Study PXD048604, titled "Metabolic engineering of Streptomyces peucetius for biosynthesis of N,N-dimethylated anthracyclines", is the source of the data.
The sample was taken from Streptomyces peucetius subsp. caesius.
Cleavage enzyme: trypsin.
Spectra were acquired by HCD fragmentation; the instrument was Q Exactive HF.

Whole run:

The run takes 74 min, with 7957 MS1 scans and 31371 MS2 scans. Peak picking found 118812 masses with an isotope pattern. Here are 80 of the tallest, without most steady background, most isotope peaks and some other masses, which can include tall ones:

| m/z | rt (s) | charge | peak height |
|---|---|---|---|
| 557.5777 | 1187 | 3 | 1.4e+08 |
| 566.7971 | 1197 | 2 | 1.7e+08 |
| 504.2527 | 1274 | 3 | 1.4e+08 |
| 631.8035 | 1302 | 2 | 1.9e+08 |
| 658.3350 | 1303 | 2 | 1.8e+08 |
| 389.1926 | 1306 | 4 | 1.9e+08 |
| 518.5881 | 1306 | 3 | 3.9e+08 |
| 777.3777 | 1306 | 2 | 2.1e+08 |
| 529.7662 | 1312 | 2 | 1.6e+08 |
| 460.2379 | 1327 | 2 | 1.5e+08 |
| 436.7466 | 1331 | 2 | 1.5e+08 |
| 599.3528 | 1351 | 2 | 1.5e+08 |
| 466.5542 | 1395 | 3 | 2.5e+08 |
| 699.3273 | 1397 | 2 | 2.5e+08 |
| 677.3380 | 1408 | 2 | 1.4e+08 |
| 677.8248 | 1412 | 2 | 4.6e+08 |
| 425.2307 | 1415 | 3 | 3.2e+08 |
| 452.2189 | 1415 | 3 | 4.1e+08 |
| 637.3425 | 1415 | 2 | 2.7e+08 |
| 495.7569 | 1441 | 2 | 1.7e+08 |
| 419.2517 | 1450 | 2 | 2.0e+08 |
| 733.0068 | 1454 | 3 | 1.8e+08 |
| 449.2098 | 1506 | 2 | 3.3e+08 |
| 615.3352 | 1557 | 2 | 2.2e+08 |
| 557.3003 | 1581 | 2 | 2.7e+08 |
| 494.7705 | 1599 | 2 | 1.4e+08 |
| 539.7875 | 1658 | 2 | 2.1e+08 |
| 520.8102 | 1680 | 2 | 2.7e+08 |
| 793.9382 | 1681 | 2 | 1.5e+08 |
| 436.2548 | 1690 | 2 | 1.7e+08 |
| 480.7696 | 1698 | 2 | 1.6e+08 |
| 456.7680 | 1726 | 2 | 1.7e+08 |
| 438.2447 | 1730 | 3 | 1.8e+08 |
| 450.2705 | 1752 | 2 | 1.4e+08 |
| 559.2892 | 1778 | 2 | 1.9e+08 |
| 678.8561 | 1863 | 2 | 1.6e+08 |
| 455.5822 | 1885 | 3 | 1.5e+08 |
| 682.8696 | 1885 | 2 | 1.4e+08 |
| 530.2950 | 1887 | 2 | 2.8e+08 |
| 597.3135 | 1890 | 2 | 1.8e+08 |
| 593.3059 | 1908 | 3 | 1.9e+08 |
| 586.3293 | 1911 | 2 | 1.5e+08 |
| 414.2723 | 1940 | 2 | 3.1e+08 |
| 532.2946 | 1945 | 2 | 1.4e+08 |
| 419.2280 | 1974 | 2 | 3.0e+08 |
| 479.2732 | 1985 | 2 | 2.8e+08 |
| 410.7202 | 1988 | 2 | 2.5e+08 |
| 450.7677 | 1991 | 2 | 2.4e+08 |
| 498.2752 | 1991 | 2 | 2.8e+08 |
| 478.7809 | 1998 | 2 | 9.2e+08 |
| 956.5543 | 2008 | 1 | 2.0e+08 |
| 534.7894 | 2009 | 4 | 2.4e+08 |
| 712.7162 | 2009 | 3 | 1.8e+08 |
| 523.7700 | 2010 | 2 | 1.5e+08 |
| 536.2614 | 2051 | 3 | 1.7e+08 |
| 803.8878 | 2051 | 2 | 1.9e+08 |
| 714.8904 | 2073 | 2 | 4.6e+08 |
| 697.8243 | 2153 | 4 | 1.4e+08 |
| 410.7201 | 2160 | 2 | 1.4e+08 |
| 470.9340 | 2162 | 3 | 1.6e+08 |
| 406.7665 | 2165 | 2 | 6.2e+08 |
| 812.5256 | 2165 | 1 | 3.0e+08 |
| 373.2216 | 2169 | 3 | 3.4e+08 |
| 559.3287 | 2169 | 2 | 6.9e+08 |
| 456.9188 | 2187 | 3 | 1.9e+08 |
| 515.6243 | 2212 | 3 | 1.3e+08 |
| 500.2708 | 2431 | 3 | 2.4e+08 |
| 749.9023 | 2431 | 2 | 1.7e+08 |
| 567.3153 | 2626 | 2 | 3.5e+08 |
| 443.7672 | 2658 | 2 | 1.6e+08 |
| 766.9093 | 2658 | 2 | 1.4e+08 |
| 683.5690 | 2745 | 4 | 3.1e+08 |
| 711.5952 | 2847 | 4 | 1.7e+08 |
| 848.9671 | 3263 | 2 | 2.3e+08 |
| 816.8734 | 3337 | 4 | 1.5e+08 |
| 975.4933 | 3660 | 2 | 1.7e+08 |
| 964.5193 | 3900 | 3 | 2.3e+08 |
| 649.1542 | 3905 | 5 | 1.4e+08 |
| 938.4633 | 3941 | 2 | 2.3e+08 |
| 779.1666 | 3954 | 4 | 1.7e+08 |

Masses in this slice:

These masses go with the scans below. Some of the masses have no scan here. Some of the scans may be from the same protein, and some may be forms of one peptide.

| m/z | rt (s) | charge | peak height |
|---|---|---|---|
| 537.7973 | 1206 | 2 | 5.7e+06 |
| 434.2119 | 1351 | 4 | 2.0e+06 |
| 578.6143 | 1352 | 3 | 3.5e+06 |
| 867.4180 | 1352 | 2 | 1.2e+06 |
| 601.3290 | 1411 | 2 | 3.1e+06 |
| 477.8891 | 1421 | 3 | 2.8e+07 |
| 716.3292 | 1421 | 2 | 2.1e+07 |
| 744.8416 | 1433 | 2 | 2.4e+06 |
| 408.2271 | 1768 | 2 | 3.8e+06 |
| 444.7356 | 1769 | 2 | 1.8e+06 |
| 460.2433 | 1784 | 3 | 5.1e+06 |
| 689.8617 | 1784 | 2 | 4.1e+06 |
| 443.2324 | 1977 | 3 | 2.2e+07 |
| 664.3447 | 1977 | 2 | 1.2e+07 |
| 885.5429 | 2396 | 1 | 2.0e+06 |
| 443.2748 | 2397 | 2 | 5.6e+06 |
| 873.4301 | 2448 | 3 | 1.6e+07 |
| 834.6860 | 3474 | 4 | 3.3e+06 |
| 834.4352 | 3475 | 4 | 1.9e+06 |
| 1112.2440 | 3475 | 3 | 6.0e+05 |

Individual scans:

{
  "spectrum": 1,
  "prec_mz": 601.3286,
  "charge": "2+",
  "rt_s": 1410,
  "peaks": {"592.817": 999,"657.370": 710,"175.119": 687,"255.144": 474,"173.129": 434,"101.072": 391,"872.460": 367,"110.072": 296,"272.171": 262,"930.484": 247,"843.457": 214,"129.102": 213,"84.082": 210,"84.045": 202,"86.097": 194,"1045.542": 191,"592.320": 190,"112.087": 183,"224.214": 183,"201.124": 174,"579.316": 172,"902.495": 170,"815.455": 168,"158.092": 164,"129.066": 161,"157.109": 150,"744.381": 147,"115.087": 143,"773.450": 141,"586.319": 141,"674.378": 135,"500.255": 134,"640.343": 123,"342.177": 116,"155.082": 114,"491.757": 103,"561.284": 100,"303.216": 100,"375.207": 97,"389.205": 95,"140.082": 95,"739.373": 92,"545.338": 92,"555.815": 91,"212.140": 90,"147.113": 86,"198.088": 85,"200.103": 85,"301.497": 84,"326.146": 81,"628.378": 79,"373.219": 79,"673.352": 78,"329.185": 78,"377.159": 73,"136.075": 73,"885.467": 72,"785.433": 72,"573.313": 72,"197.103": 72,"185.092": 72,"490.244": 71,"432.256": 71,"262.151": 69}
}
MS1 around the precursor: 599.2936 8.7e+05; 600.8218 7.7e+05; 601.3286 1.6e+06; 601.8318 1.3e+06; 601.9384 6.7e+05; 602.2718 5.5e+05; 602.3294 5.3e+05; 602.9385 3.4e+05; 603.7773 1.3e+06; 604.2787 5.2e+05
Top candidate: RGC(+57.02)TVVAVSPR 99%
Peaks accounted for: 112.087 is R-NH3 immonium, 157.109 is y1-H2O, 158.092 is y1-NH3, 175.119 is y1, 197.103 is b2-NH3, 255.144 is y2-NH3, 272.171 is y2, 342.177 is y3-NH3, 592.320 is prec-H2O++, 592.817 is prec-NH3++, 628.378 is y6, 673.352 is b6, 744.381 is b7, 815.455 is a8, 843.457 is b8, 930.484 is b9, 1045.542 is y10

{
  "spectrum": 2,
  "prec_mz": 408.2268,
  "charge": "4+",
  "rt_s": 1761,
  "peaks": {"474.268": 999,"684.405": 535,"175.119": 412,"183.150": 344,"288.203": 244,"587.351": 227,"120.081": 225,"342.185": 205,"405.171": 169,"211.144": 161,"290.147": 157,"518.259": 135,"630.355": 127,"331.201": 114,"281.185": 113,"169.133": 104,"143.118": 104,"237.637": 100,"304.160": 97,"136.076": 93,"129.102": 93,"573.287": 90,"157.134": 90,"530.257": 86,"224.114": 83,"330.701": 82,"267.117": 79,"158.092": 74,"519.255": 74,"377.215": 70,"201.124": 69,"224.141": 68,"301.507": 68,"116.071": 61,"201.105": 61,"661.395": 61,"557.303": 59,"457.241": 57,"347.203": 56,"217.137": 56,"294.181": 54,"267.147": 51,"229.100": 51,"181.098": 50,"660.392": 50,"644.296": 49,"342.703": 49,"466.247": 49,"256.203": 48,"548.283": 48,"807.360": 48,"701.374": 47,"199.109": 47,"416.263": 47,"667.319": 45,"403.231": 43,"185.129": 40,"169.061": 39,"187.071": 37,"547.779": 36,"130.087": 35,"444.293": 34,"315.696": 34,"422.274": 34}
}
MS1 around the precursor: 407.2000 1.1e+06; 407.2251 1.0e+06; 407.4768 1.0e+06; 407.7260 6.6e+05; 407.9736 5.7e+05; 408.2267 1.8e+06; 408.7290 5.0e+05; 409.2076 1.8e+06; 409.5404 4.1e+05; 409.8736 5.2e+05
Top candidate: unassigned

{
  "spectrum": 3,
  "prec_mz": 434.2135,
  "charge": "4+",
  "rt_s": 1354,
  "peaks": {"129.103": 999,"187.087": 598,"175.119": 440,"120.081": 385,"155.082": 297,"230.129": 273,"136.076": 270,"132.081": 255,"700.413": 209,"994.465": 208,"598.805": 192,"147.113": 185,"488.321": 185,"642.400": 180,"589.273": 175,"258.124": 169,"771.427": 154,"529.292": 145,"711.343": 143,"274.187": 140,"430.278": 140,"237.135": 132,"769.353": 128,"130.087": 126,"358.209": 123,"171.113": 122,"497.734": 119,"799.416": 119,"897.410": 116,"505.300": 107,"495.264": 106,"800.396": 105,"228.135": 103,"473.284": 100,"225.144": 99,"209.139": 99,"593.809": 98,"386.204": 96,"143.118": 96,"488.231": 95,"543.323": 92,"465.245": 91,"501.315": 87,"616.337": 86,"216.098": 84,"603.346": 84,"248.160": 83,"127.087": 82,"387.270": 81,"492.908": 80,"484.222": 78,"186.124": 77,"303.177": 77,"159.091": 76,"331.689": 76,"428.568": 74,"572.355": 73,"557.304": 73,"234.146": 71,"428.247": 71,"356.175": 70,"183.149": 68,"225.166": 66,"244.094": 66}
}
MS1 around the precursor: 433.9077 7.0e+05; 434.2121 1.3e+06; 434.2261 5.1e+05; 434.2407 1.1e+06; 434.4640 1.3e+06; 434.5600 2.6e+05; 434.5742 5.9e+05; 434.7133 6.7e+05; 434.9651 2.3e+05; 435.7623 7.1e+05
Top candidate: AWPGAKEPGESEHGGPK 90%
Peaks accounted for: 129.103 is y1-H2O, 130.087 is y1-NH3, 147.113 is y1, 159.091 is W immonium, 230.129 is a2, 258.124 is b2, 356.175 is y7++, 358.209 is y4, 492.908 is y15+++, 495.264 is y5, 497.734 is y10++, 711.343 is y7, 897.410 is y9, 994.465 is y10

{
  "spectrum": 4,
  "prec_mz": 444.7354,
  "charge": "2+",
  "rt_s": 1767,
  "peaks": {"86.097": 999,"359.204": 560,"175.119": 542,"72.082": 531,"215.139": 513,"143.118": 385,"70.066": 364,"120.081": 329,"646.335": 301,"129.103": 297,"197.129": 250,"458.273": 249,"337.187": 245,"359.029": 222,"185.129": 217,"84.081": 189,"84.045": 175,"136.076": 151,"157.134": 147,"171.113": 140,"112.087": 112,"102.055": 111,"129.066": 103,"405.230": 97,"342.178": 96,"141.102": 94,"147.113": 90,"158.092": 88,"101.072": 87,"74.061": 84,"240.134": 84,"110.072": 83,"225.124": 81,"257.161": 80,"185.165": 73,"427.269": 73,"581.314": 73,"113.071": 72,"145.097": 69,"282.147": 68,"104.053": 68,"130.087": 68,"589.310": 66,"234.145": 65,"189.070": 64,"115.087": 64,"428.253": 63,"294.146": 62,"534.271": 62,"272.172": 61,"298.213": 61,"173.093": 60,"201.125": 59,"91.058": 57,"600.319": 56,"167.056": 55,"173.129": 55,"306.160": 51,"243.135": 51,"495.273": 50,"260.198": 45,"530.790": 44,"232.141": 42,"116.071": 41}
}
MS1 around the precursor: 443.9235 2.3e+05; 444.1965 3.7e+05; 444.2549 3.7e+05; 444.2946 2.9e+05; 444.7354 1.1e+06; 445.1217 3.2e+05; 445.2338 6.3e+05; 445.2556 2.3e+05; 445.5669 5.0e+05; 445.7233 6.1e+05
Top candidate: EIGMVPSR 99%
Peaks accounted for: 70.066 is P immonium, 72.082 is V immonium, 84.045 is E-H2O immonium, 86.097 is L/I immonium, 102.055 is a1, 104.053 is M immonium, 112.087 is R-NH3 immonium, 143.118 is int(IG-CO), 158.092 is y1-NH3, 171.113 is int(IG), 175.119 is y1, 189.070 is int(GM), 197.129 is int(VP), 215.139 is a2, 225.124 is b2-H2O, 243.135 is b2, 282.147 is b3-H2O, 342.178 is y3-NH3, 359.204 is y3, 458.273 is y4, 589.310 is y5, 646.335 is y6

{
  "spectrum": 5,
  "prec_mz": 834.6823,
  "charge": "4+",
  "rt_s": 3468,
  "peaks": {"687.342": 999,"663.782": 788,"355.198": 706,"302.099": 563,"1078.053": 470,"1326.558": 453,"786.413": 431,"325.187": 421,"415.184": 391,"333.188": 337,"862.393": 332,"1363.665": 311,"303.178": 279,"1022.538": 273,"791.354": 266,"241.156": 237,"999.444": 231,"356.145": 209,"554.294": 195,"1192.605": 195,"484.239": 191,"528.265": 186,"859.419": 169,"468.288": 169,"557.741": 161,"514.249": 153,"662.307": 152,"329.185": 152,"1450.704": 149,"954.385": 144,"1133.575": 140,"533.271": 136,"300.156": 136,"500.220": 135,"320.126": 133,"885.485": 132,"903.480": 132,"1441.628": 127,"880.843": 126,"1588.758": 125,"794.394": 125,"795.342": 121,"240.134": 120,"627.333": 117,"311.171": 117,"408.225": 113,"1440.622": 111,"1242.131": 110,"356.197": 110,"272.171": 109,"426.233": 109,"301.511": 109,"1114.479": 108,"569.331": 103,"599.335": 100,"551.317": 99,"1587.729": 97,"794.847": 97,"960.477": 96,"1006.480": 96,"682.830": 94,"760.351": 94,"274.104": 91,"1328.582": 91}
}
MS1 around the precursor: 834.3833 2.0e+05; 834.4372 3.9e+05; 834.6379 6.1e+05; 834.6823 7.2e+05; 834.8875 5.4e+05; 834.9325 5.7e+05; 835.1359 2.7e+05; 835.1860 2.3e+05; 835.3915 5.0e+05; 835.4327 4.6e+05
Top candidate: LVDGELPQ(+0.98)VTQPMLLLHSPEDHVVPAADSAR 50%; or LVDGELPQVTQPMLLLHSPEDHVVPAADSAR picked at isotope +1 35%; or none of these 15%
Peaks accounted for (first sequence): 240.134 is int(PAA), 274.104 is int(ADS), 300.156 is int(GEL), 302.099 is int(DGE), 311.171 is int(VTQ-H2O), 329.185 is int(VTQ), 333.188 is y3, 415.184 is int(DGEL), 426.233 is int(VTQP), 484.239 is y14+++, 514.249 is b5, 627.333 is b6, 687.342 is y7, 786.413 is y8, 794.394 is y15++, 885.485 is y9, 1022.538 is y10, 1078.053 is y20++, 1133.575 is y21-NH3++, 1192.605 is y22++, 1242.131 is y23++, 1363.665 is y13, 1450.704 is y14, 1587.729 is y15

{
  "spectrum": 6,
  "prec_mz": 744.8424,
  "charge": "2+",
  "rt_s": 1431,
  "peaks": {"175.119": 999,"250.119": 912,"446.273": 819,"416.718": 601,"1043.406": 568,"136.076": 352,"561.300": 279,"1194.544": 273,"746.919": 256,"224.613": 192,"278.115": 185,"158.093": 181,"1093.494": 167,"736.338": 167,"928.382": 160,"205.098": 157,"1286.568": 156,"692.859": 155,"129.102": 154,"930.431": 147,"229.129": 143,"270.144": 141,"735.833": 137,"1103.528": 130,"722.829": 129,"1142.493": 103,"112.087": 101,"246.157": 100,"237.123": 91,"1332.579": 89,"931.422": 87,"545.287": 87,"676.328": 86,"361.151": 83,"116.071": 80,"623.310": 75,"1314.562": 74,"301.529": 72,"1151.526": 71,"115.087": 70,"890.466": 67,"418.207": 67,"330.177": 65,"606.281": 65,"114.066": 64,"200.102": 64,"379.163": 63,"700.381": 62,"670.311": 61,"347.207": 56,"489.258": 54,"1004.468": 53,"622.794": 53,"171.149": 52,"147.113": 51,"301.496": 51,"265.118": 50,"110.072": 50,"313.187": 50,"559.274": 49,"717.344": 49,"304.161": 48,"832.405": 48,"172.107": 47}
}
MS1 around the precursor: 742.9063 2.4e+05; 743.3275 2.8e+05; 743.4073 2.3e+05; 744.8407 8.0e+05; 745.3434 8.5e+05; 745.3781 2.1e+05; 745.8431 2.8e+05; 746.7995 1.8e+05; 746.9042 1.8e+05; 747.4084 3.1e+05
Top candidate: (+57.02)-GYTYDRDDVTAR 70%; or none of these 30%
Peaks accounted for: 112.087 is R-NH3 immonium, 136.076 is Y immonium, 158.093 is y1-NH3, 175.119 is y1, 229.129 is y2-NH3, 237.123 is int(YT-CO), 246.157 is y2, 250.119 is a2, 265.118 is int(YT), 278.115 is b2, 330.177 is y3-NH3, 347.207 is y3, 361.151 is b3-H2O, 379.163 is b3, 416.718 is y7++, 446.273 is y4, 561.300 is y5, 676.328 is y6, 735.833 is prec-H2O++, 736.338 is prec-H2O++ iso1, 928.382 is b7, 930.431 is y8-NH3, 1043.406 is b8, 1093.494 is y9-NH3, 1194.544 is y10-NH3, 1286.568 is a11, 1314.562 is b11

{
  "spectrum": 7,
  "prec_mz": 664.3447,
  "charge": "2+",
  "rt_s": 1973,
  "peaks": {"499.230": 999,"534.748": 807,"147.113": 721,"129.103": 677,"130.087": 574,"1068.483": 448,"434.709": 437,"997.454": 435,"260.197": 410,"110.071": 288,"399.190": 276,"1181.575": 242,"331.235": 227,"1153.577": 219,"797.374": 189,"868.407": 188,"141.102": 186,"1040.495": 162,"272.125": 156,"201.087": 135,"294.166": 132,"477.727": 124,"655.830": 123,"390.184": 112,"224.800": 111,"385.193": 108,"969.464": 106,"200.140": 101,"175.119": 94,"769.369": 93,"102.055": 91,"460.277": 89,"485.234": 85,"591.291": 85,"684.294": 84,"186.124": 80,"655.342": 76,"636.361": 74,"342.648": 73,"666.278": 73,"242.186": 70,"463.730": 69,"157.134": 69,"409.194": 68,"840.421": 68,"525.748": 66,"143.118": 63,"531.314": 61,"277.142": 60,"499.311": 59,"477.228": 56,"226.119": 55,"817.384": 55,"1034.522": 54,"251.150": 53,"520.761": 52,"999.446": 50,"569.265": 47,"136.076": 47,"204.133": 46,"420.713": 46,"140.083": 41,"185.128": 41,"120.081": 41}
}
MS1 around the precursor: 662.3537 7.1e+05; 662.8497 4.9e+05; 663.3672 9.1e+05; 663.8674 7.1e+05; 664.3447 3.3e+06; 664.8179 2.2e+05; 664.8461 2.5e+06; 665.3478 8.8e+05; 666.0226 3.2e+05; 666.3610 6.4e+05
Top candidate: HRDGMSLAEALK 99%
Peaks accounted for: 102.055 is E immonium, 110.071 is H immonium, 129.103 is y1-H2O, 130.087 is y1-NH3, 147.113 is y1, 157.134 is int(LA-CO), 185.128 is int(LA), 201.087 is int(AE), 242.186 is y2-H2O, 260.197 is y2, 272.125 is int(AEA), 277.142 is b2-NH3, 294.166 is b2, 331.235 is y3, 342.648 is b6++, 390.184 is b7-H2O++, 399.190 is b7++, 409.194 is b3, 434.709 is b8++, 460.277 is y4, 499.230 is b9++, 525.748 is b10-H2O++, 531.314 is y5, 534.748 is b10++, 591.291 is b11++, 655.342 is prec-H2O++, 655.830 is prec-NH3++, 666.278 is b6-H2O, 684.294 is b6, 797.374 is b7, 868.407 is b8, 997.454 is b9, 1034.522 is y10, 1040.495 is a10, 1068.483 is b10, 1153.577 is a11, 1181.575 is b11

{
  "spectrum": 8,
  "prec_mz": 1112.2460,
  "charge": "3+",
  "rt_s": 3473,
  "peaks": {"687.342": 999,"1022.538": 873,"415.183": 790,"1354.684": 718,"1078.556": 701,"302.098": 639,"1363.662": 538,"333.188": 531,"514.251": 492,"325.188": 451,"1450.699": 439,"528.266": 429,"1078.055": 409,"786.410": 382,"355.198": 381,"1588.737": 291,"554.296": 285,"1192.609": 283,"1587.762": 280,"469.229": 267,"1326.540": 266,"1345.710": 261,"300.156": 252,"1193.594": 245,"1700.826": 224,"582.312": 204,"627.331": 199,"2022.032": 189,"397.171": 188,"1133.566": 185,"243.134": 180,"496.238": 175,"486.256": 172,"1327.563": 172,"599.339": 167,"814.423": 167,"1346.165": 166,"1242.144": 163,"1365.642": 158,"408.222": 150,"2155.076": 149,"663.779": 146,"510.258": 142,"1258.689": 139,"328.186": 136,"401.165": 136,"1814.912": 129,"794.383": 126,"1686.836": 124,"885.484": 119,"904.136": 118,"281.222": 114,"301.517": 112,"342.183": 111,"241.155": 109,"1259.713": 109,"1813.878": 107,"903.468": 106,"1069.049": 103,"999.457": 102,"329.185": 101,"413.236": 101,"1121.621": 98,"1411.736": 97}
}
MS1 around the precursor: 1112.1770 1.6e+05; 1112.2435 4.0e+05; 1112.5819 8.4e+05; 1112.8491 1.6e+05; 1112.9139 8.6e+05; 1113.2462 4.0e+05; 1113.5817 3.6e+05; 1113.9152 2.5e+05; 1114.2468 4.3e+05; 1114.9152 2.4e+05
Top candidate: LVDGELPQVTQPMLLLHSPEDHVVPAADSAR 99%
Peaks accounted for: 243.134 is int(EL), 300.156 is int(GEL), 302.098 is int(DGE), 325.188 is int(PQV), 328.186 is b3, 329.185 is int(QVT), 333.188 is y3, 342.183 is int(PML), 401.165 is int(VDGE), 415.183 is int(DGEL), 486.256 is a5, 496.238 is b5-H2O, 514.251 is b5, 554.296 is int(PQVTQ), 599.339 is a6, 627.331 is b6, 687.342 is y7, 786.410 is y8, 794.383 is y15++, 885.484 is y9, 1022.538 is y10, 1069.049 is y20-H2O++, 1078.055 is y20++, 1078.556 is y20++ iso1, 1133.566 is y21-NH3++, 1192.609 is y22++, 1242.144 is y23++, 1345.710 is y25-H2O++, 1346.165 is y25-NH3++, 1354.684 is y25++, 1363.662 is y13, 1450.699 is y14, 1587.762 is y15, 1700.826 is y16, 2155.076 is y20

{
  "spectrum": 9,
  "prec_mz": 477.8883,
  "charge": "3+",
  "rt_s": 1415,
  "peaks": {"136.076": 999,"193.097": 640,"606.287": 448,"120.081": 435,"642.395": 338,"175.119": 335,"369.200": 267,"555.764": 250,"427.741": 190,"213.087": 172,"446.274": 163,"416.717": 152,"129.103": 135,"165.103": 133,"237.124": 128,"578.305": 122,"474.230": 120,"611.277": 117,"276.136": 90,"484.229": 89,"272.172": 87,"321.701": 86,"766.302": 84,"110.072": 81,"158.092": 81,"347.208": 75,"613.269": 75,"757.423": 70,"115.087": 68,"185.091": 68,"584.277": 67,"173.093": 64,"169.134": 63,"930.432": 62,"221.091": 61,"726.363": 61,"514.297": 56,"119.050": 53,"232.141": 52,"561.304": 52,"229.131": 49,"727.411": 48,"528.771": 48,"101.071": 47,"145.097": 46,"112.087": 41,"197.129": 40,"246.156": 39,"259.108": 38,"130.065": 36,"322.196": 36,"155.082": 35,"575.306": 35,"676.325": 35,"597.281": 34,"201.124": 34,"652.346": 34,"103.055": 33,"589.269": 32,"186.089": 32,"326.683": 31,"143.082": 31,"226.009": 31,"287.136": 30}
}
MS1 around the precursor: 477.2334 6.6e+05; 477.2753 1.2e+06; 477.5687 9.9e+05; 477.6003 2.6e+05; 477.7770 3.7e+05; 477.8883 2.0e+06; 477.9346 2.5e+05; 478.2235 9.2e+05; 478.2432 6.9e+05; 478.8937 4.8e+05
Top candidate: GYTYDRDDVTAR 99%
Peaks accounted for: 112.087 is R-NH3 immonium, 136.076 is Y immonium, 145.097 is int(TA-CO), 155.082 is int(TA-H2O), 158.092 is y1-NH3, 165.103 is y3-H2O++, 173.093 is int(TA), 175.119 is y1, 193.097 is a2, 201.124 is int(VT), 221.091 is b2, 229.131 is y2-NH3, 246.156 is y2, 347.208 is y3, 416.717 is y7++, 446.274 is y4, 474.230 is y8++, 555.764 is y9++, 561.304 is y5, 597.281 is y10-H2O++, 606.287 is y10++, 676.325 is y6, 930.432 is y8-NH3

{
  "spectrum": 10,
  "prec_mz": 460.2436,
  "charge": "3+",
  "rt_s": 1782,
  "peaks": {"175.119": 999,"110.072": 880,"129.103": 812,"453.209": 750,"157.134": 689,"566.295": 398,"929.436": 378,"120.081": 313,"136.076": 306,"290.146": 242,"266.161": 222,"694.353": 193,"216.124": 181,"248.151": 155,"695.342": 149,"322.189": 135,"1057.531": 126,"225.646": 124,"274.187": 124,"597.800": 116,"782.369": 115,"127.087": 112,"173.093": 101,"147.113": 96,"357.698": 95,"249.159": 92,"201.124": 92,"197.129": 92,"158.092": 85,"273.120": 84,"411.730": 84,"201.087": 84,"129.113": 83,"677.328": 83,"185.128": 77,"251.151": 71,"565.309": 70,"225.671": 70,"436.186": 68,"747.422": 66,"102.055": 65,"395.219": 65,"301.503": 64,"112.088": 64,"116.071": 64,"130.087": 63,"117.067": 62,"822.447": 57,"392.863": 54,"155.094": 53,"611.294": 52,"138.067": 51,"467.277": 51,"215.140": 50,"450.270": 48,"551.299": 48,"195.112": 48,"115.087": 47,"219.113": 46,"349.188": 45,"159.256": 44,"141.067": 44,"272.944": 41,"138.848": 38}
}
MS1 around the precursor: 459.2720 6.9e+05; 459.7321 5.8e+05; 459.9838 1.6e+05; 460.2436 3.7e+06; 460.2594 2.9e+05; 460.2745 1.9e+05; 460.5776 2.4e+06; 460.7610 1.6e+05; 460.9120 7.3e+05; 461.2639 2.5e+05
Top candidate: ALHKFSEIYDR 99%
Peaks accounted for: 102.055 is E immonium, 110.072 is H immonium, 112.088 is R-NH3 immonium, 120.081 is F immonium, 129.113 is R immonium, 136.076 is Y immonium, 157.134 is a2, 158.092 is y1-NH3, 175.119 is y1, 185.128 is b2, 225.646 is b4++, 251.151 is int(LH), 266.161 is int(HK), 273.120 is y2-NH3, 290.146 is y2, 322.189 is b3, 436.186 is y3-NH3, 453.209 is y3, 566.295 is y4, 597.800 is y9++, 677.328 is y5-H2O, 695.342 is y5, 782.369 is y6, 929.436 is y7, 1057.531 is y8

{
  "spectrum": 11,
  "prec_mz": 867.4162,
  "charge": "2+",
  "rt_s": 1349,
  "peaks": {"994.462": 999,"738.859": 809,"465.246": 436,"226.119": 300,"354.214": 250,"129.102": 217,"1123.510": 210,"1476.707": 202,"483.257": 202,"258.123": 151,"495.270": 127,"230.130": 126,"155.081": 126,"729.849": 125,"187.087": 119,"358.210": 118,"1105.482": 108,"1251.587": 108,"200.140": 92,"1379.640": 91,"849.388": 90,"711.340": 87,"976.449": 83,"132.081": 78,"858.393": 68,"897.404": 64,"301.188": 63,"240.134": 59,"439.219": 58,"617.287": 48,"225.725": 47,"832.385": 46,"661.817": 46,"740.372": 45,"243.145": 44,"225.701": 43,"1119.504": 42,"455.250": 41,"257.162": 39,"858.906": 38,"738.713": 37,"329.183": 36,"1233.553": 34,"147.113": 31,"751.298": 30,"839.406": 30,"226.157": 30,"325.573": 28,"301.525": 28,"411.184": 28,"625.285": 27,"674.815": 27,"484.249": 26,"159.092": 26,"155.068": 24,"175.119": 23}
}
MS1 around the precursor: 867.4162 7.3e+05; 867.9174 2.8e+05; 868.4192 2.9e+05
The same neutral mass as scan 3, at another charge and at about the same time. Shared peaks include that scan's b2, y1, y4, y5, y7, y9 and y10.
Top candidate: AWPGAKEPGESEHGGPK 99%
Peaks accounted for: 129.102 is y1-H2O, 147.113 is y1, 155.081 is int(PG), 159.092 is W immonium, 200.140 is int(AK), 226.119 is int(PGA), 226.157 is y2-H2O, 230.130 is a2, 257.162 is int(GAK), 258.123 is b2, 301.188 is y3, 329.183 is int(AKE), 354.214 is int(PGAK), 358.210 is y4, 439.219 is b9-NH3++, 483.257 is int(PGAKE), 495.270 is y5, 617.287 is y12-H2O++, 661.817 is y13++, 711.340 is y7, 729.849 is y15-H2O++, 738.859 is y15++, 740.372 is b7, 858.906 is prec-NH3++, 897.404 is y9, 976.449 is y10-H2O, 994.462 is y10, 1105.482 is y11-H2O, 1123.510 is y11, 1251.587 is y12, 1379.640 is y14, 1476.707 is y15

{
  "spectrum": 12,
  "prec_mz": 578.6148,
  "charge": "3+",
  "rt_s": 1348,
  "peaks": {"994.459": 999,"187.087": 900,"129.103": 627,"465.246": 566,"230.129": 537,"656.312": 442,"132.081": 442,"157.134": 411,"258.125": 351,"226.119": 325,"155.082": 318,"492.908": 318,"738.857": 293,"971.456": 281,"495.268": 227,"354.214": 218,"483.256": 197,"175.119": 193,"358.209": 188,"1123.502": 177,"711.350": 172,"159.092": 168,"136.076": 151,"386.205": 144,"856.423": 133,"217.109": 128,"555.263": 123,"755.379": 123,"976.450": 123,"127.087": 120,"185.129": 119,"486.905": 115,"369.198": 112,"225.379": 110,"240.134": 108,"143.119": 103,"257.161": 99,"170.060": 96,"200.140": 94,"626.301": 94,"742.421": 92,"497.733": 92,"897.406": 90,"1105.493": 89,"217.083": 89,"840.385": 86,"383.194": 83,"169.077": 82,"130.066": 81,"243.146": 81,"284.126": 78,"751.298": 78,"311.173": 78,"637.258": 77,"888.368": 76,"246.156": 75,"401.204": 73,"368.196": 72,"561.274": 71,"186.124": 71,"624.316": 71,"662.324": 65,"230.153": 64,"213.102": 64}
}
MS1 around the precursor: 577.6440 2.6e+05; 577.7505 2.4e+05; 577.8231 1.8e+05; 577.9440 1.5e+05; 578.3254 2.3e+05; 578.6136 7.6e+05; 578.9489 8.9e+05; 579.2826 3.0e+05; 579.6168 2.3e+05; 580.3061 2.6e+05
Same neutral mass as scan 3, at another charge and at about the same time. Recurring here: scan 3's b2, y4, y5, y7, y9, y10, y10++ and y15+++.
Top candidate: AWPGAKEPGESEHGGPK 98%
Peaks accounted for: 129.103 is y1-H2O, 159.092 is W immonium, 226.119 is int(PGA), 230.129 is a2, 257.161 is int(GAK), 258.125 is b2, 284.126 is int(EPG), 354.214 is int(PGAK), 358.209 is y4, 386.205 is int(GAKE), 483.256 is int(PGAKE), 492.908 is y15+++, 495.268 is y5, 497.733 is y10++, 624.316 is y6, 626.301 is y12++, 637.258 is int(PGESEH), 711.350 is y7, 738.857 is y15++, 840.385 is y8, 897.406 is y9, 976.450 is y10-H2O, 994.459 is y10, 1105.493 is y11-H2O, 1123.502 is y11

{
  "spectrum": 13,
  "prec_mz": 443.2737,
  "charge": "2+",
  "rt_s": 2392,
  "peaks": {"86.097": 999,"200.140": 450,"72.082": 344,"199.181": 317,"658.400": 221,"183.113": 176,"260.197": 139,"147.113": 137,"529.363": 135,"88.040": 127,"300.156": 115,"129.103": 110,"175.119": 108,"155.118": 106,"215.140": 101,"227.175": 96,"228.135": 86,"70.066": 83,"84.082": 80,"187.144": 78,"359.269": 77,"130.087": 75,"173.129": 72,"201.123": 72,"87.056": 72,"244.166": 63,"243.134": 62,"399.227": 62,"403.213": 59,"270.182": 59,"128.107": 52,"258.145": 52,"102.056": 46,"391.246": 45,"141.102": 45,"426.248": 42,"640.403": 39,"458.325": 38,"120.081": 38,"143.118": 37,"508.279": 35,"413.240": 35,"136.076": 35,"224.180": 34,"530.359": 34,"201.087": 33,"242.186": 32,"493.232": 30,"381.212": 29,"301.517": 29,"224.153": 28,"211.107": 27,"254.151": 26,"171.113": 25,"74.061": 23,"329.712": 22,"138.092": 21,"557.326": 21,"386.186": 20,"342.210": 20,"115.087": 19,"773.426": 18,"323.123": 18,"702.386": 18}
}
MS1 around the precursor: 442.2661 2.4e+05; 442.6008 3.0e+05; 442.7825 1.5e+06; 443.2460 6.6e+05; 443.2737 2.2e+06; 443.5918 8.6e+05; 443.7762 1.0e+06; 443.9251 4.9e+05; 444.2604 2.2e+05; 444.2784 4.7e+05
Top candidate: NLEAVVLK 99%
Peaks accounted for: 72.082 is V immonium, 84.082 is K-NH3 immonium, 86.097 is L/I immonium, 87.056 is a1, 102.056 is E immonium, 129.103 is y1-H2O, 130.087 is y1-NH3, 143.118 is int(AV-CO), 147.113 is y1, 171.113 is int(AV), 200.140 is a2, 201.087 is int(EA), 211.107 is b2-NH3, 215.140 is int(LE-CO), 228.135 is b2, 242.186 is y2-H2O, 243.134 is int(LE), 260.197 is y2, 270.182 is int(AVV), 300.156 is int(EAV), 329.712 is y6++, 359.269 is y3, 399.227 is int(EAVV), 413.240 is int(LEAV), 529.363 is y5, 640.403 is y6-H2O

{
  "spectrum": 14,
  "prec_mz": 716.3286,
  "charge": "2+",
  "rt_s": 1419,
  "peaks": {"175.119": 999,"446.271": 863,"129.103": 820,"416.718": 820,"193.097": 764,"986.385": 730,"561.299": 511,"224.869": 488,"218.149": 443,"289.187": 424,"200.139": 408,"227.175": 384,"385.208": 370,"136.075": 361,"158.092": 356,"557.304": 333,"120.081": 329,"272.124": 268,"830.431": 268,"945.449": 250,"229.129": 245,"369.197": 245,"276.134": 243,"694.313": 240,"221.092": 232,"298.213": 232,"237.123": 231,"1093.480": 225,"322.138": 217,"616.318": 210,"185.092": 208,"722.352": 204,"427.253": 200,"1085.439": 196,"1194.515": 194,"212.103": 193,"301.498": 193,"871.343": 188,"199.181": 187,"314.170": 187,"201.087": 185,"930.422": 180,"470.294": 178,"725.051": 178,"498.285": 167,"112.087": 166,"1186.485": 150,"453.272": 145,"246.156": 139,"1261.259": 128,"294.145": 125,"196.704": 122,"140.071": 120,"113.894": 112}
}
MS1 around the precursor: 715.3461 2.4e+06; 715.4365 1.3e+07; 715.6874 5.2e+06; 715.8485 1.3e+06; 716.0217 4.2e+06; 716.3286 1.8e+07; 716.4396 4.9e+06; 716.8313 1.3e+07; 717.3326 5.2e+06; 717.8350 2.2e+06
The same neutral mass as scan 9, at another charge and at about the same time. Recurring here: that scan's b2, y1, y2, y4, y5 and y7++.
Top candidate: GYTYDRDDVTAR 99%
Peaks accounted for: 112.087 is R-NH3 immonium, 136.075 is Y immonium, 158.092 is y1-NH3, 175.119 is y1, 193.097 is a2, 221.092 is b2, 229.129 is y2-NH3, 246.156 is y2, 294.145 is a3, 322.138 is b3, 416.718 is y7++, 446.271 is y4, 561.299 is y5, 930.422 is y8-NH3, 986.385 is b8, 1093.480 is y9-NH3

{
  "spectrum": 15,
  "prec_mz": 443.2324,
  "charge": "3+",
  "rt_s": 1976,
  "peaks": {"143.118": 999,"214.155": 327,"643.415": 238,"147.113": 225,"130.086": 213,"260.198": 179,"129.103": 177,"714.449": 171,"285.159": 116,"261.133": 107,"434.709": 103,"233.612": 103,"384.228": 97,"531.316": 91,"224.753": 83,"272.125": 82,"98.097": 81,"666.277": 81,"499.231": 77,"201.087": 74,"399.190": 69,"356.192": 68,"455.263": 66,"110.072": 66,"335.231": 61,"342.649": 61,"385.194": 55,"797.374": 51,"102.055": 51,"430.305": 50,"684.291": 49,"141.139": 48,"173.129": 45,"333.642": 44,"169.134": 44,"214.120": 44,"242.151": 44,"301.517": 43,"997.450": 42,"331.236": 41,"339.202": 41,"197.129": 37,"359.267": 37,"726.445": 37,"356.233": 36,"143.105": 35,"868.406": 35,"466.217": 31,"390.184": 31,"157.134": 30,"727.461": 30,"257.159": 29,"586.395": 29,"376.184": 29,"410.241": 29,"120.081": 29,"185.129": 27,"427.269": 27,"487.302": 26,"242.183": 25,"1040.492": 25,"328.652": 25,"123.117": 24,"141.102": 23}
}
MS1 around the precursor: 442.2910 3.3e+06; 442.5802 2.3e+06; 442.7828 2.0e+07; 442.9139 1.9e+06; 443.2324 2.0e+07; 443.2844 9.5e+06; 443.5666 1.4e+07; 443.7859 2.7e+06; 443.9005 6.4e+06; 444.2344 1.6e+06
The same neutral mass as scan 7, at another charge and at about the same time. Recurring here: scan 7's b8, b8++, b9, b9++, y1, y2, y3 and y5.
Top candidate: HRDGMSLAEALK 99%
Peaks accounted for: 102.055 is E immonium, 110.072 is H immonium, 129.103 is y1-H2O, 130.086 is y1-NH3, 147.113 is y1, 233.612 is b4++, 257.159 is y5-H2O++, 260.198 is y2, 272.125 is int(AEA), 331.236 is y3, 333.642 is b6-H2O++, 342.649 is b6++, 390.184 is b7-H2O++, 399.190 is b7++, 434.709 is b8++, 466.217 is b4, 499.231 is b9++, 531.316 is y5, 666.277 is b6-H2O, 684.291 is b6, 797.374 is b7, 868.406 is b8, 997.450 is b9

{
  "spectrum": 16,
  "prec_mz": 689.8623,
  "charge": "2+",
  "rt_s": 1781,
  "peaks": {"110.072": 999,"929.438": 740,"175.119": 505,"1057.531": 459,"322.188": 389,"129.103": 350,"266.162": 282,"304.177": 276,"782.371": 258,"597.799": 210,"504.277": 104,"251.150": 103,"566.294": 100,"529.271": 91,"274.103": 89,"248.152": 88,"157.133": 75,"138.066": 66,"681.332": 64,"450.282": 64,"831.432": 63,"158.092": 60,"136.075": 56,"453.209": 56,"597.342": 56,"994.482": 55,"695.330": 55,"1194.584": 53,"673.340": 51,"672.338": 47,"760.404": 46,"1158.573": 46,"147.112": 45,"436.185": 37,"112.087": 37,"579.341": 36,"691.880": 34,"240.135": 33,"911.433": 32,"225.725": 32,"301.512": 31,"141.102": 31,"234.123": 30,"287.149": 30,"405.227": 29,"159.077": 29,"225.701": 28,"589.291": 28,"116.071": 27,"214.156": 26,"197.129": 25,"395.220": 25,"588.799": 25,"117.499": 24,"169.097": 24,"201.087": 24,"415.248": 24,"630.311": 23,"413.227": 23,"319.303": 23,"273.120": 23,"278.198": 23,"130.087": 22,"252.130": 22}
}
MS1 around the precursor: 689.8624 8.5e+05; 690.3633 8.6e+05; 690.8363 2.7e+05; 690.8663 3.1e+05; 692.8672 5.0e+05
The same neutral mass as scan 10, in a different charge state and at about the same time. The peaks in common include that scan's y1, y3, y4, y5, y6, y7, y8 and y9++.
Top candidate: ALHKFSEIYDR 99%
Peaks accounted for: 110.072 is H immonium, 112.087 is R-NH3 immonium, 136.075 is Y immonium, 157.133 is a2, 158.092 is y1-NH3, 175.119 is y1, 251.150 is int(LH), 266.162 is int(HK), 273.120 is y2-NH3, 304.177 is b3-H2O, 322.188 is b3, 413.227 is int(HKF), 436.185 is y3-NH3, 450.282 is b4, 453.209 is y3, 529.271 is y8++, 566.294 is y4, 579.341 is b5-H2O, 588.799 is y9-H2O++, 589.291 is y9-NH3++, 597.799 is y9++, 695.330 is y5, 782.371 is y6, 911.433 is y7-H2O, 929.438 is y7, 1057.531 is y8, 1194.584 is y9

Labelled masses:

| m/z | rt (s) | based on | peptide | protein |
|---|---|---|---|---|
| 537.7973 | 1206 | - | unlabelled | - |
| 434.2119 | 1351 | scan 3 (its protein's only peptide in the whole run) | AWPGAKEPGESEHGGPK | NADH-quinone oxidoreductase subunit C (A0ABY6ICS8) (rests on one peptide) |
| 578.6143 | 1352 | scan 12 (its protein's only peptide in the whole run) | AWPGAKEPGESEHGGPK | NADH-quinone oxidoreductase subunit C (A0ABY6ICS8) (rests on one peptide) |
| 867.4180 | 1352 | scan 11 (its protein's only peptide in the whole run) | AWPGAKEPGESEHGGPK | NADH-quinone oxidoreductase subunit C (A0ABY6ICS8) (rests on one peptide) |
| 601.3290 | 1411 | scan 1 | RGC(+57.02)TVVAVSPR | - |
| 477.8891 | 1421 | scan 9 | GYTYDRDDVTAR | prcA |
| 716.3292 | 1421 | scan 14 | GYTYDRDDVTAR | prcA |
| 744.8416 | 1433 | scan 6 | (+57.02)-GYTYDRDDVTAR (uncertain) | prcA, if the peptide is right |
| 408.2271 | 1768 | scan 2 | unlabelled | - |
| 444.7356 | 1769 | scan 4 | EIGMVPSR | - |
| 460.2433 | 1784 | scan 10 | ALHKFSEIYDR | prcA |
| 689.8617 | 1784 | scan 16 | ALHKFSEIYDR | prcA |
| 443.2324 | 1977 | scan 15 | HRDGMSLAEALK | prcA |
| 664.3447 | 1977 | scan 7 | HRDGMSLAEALK | prcA |
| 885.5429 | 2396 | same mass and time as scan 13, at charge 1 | NLEAVVLK | - |
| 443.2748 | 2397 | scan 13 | NLEAVVLK | - |
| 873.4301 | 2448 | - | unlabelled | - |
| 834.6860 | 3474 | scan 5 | LVDGELPQ(+0.98)VTQPMLLLHSPEDHVVPAADSAR (uncertain) | - |
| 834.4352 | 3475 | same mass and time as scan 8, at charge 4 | LVDGELPQVTQPMLLLHSPEDHVVPAADSAR | - |
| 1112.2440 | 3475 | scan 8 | LVDGELPQVTQPMLLLHSPEDHVVPAADSAR | - |

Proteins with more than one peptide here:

- Scans 7, 9, 10, 14, 15 and 16: 3 peptides of Proteasome subunit alpha (prcA, A0ABY6I2K3). These scans cover residues 49-59, 86-97 and 170-181 of its 277 residues. Scan 6 may belong here too.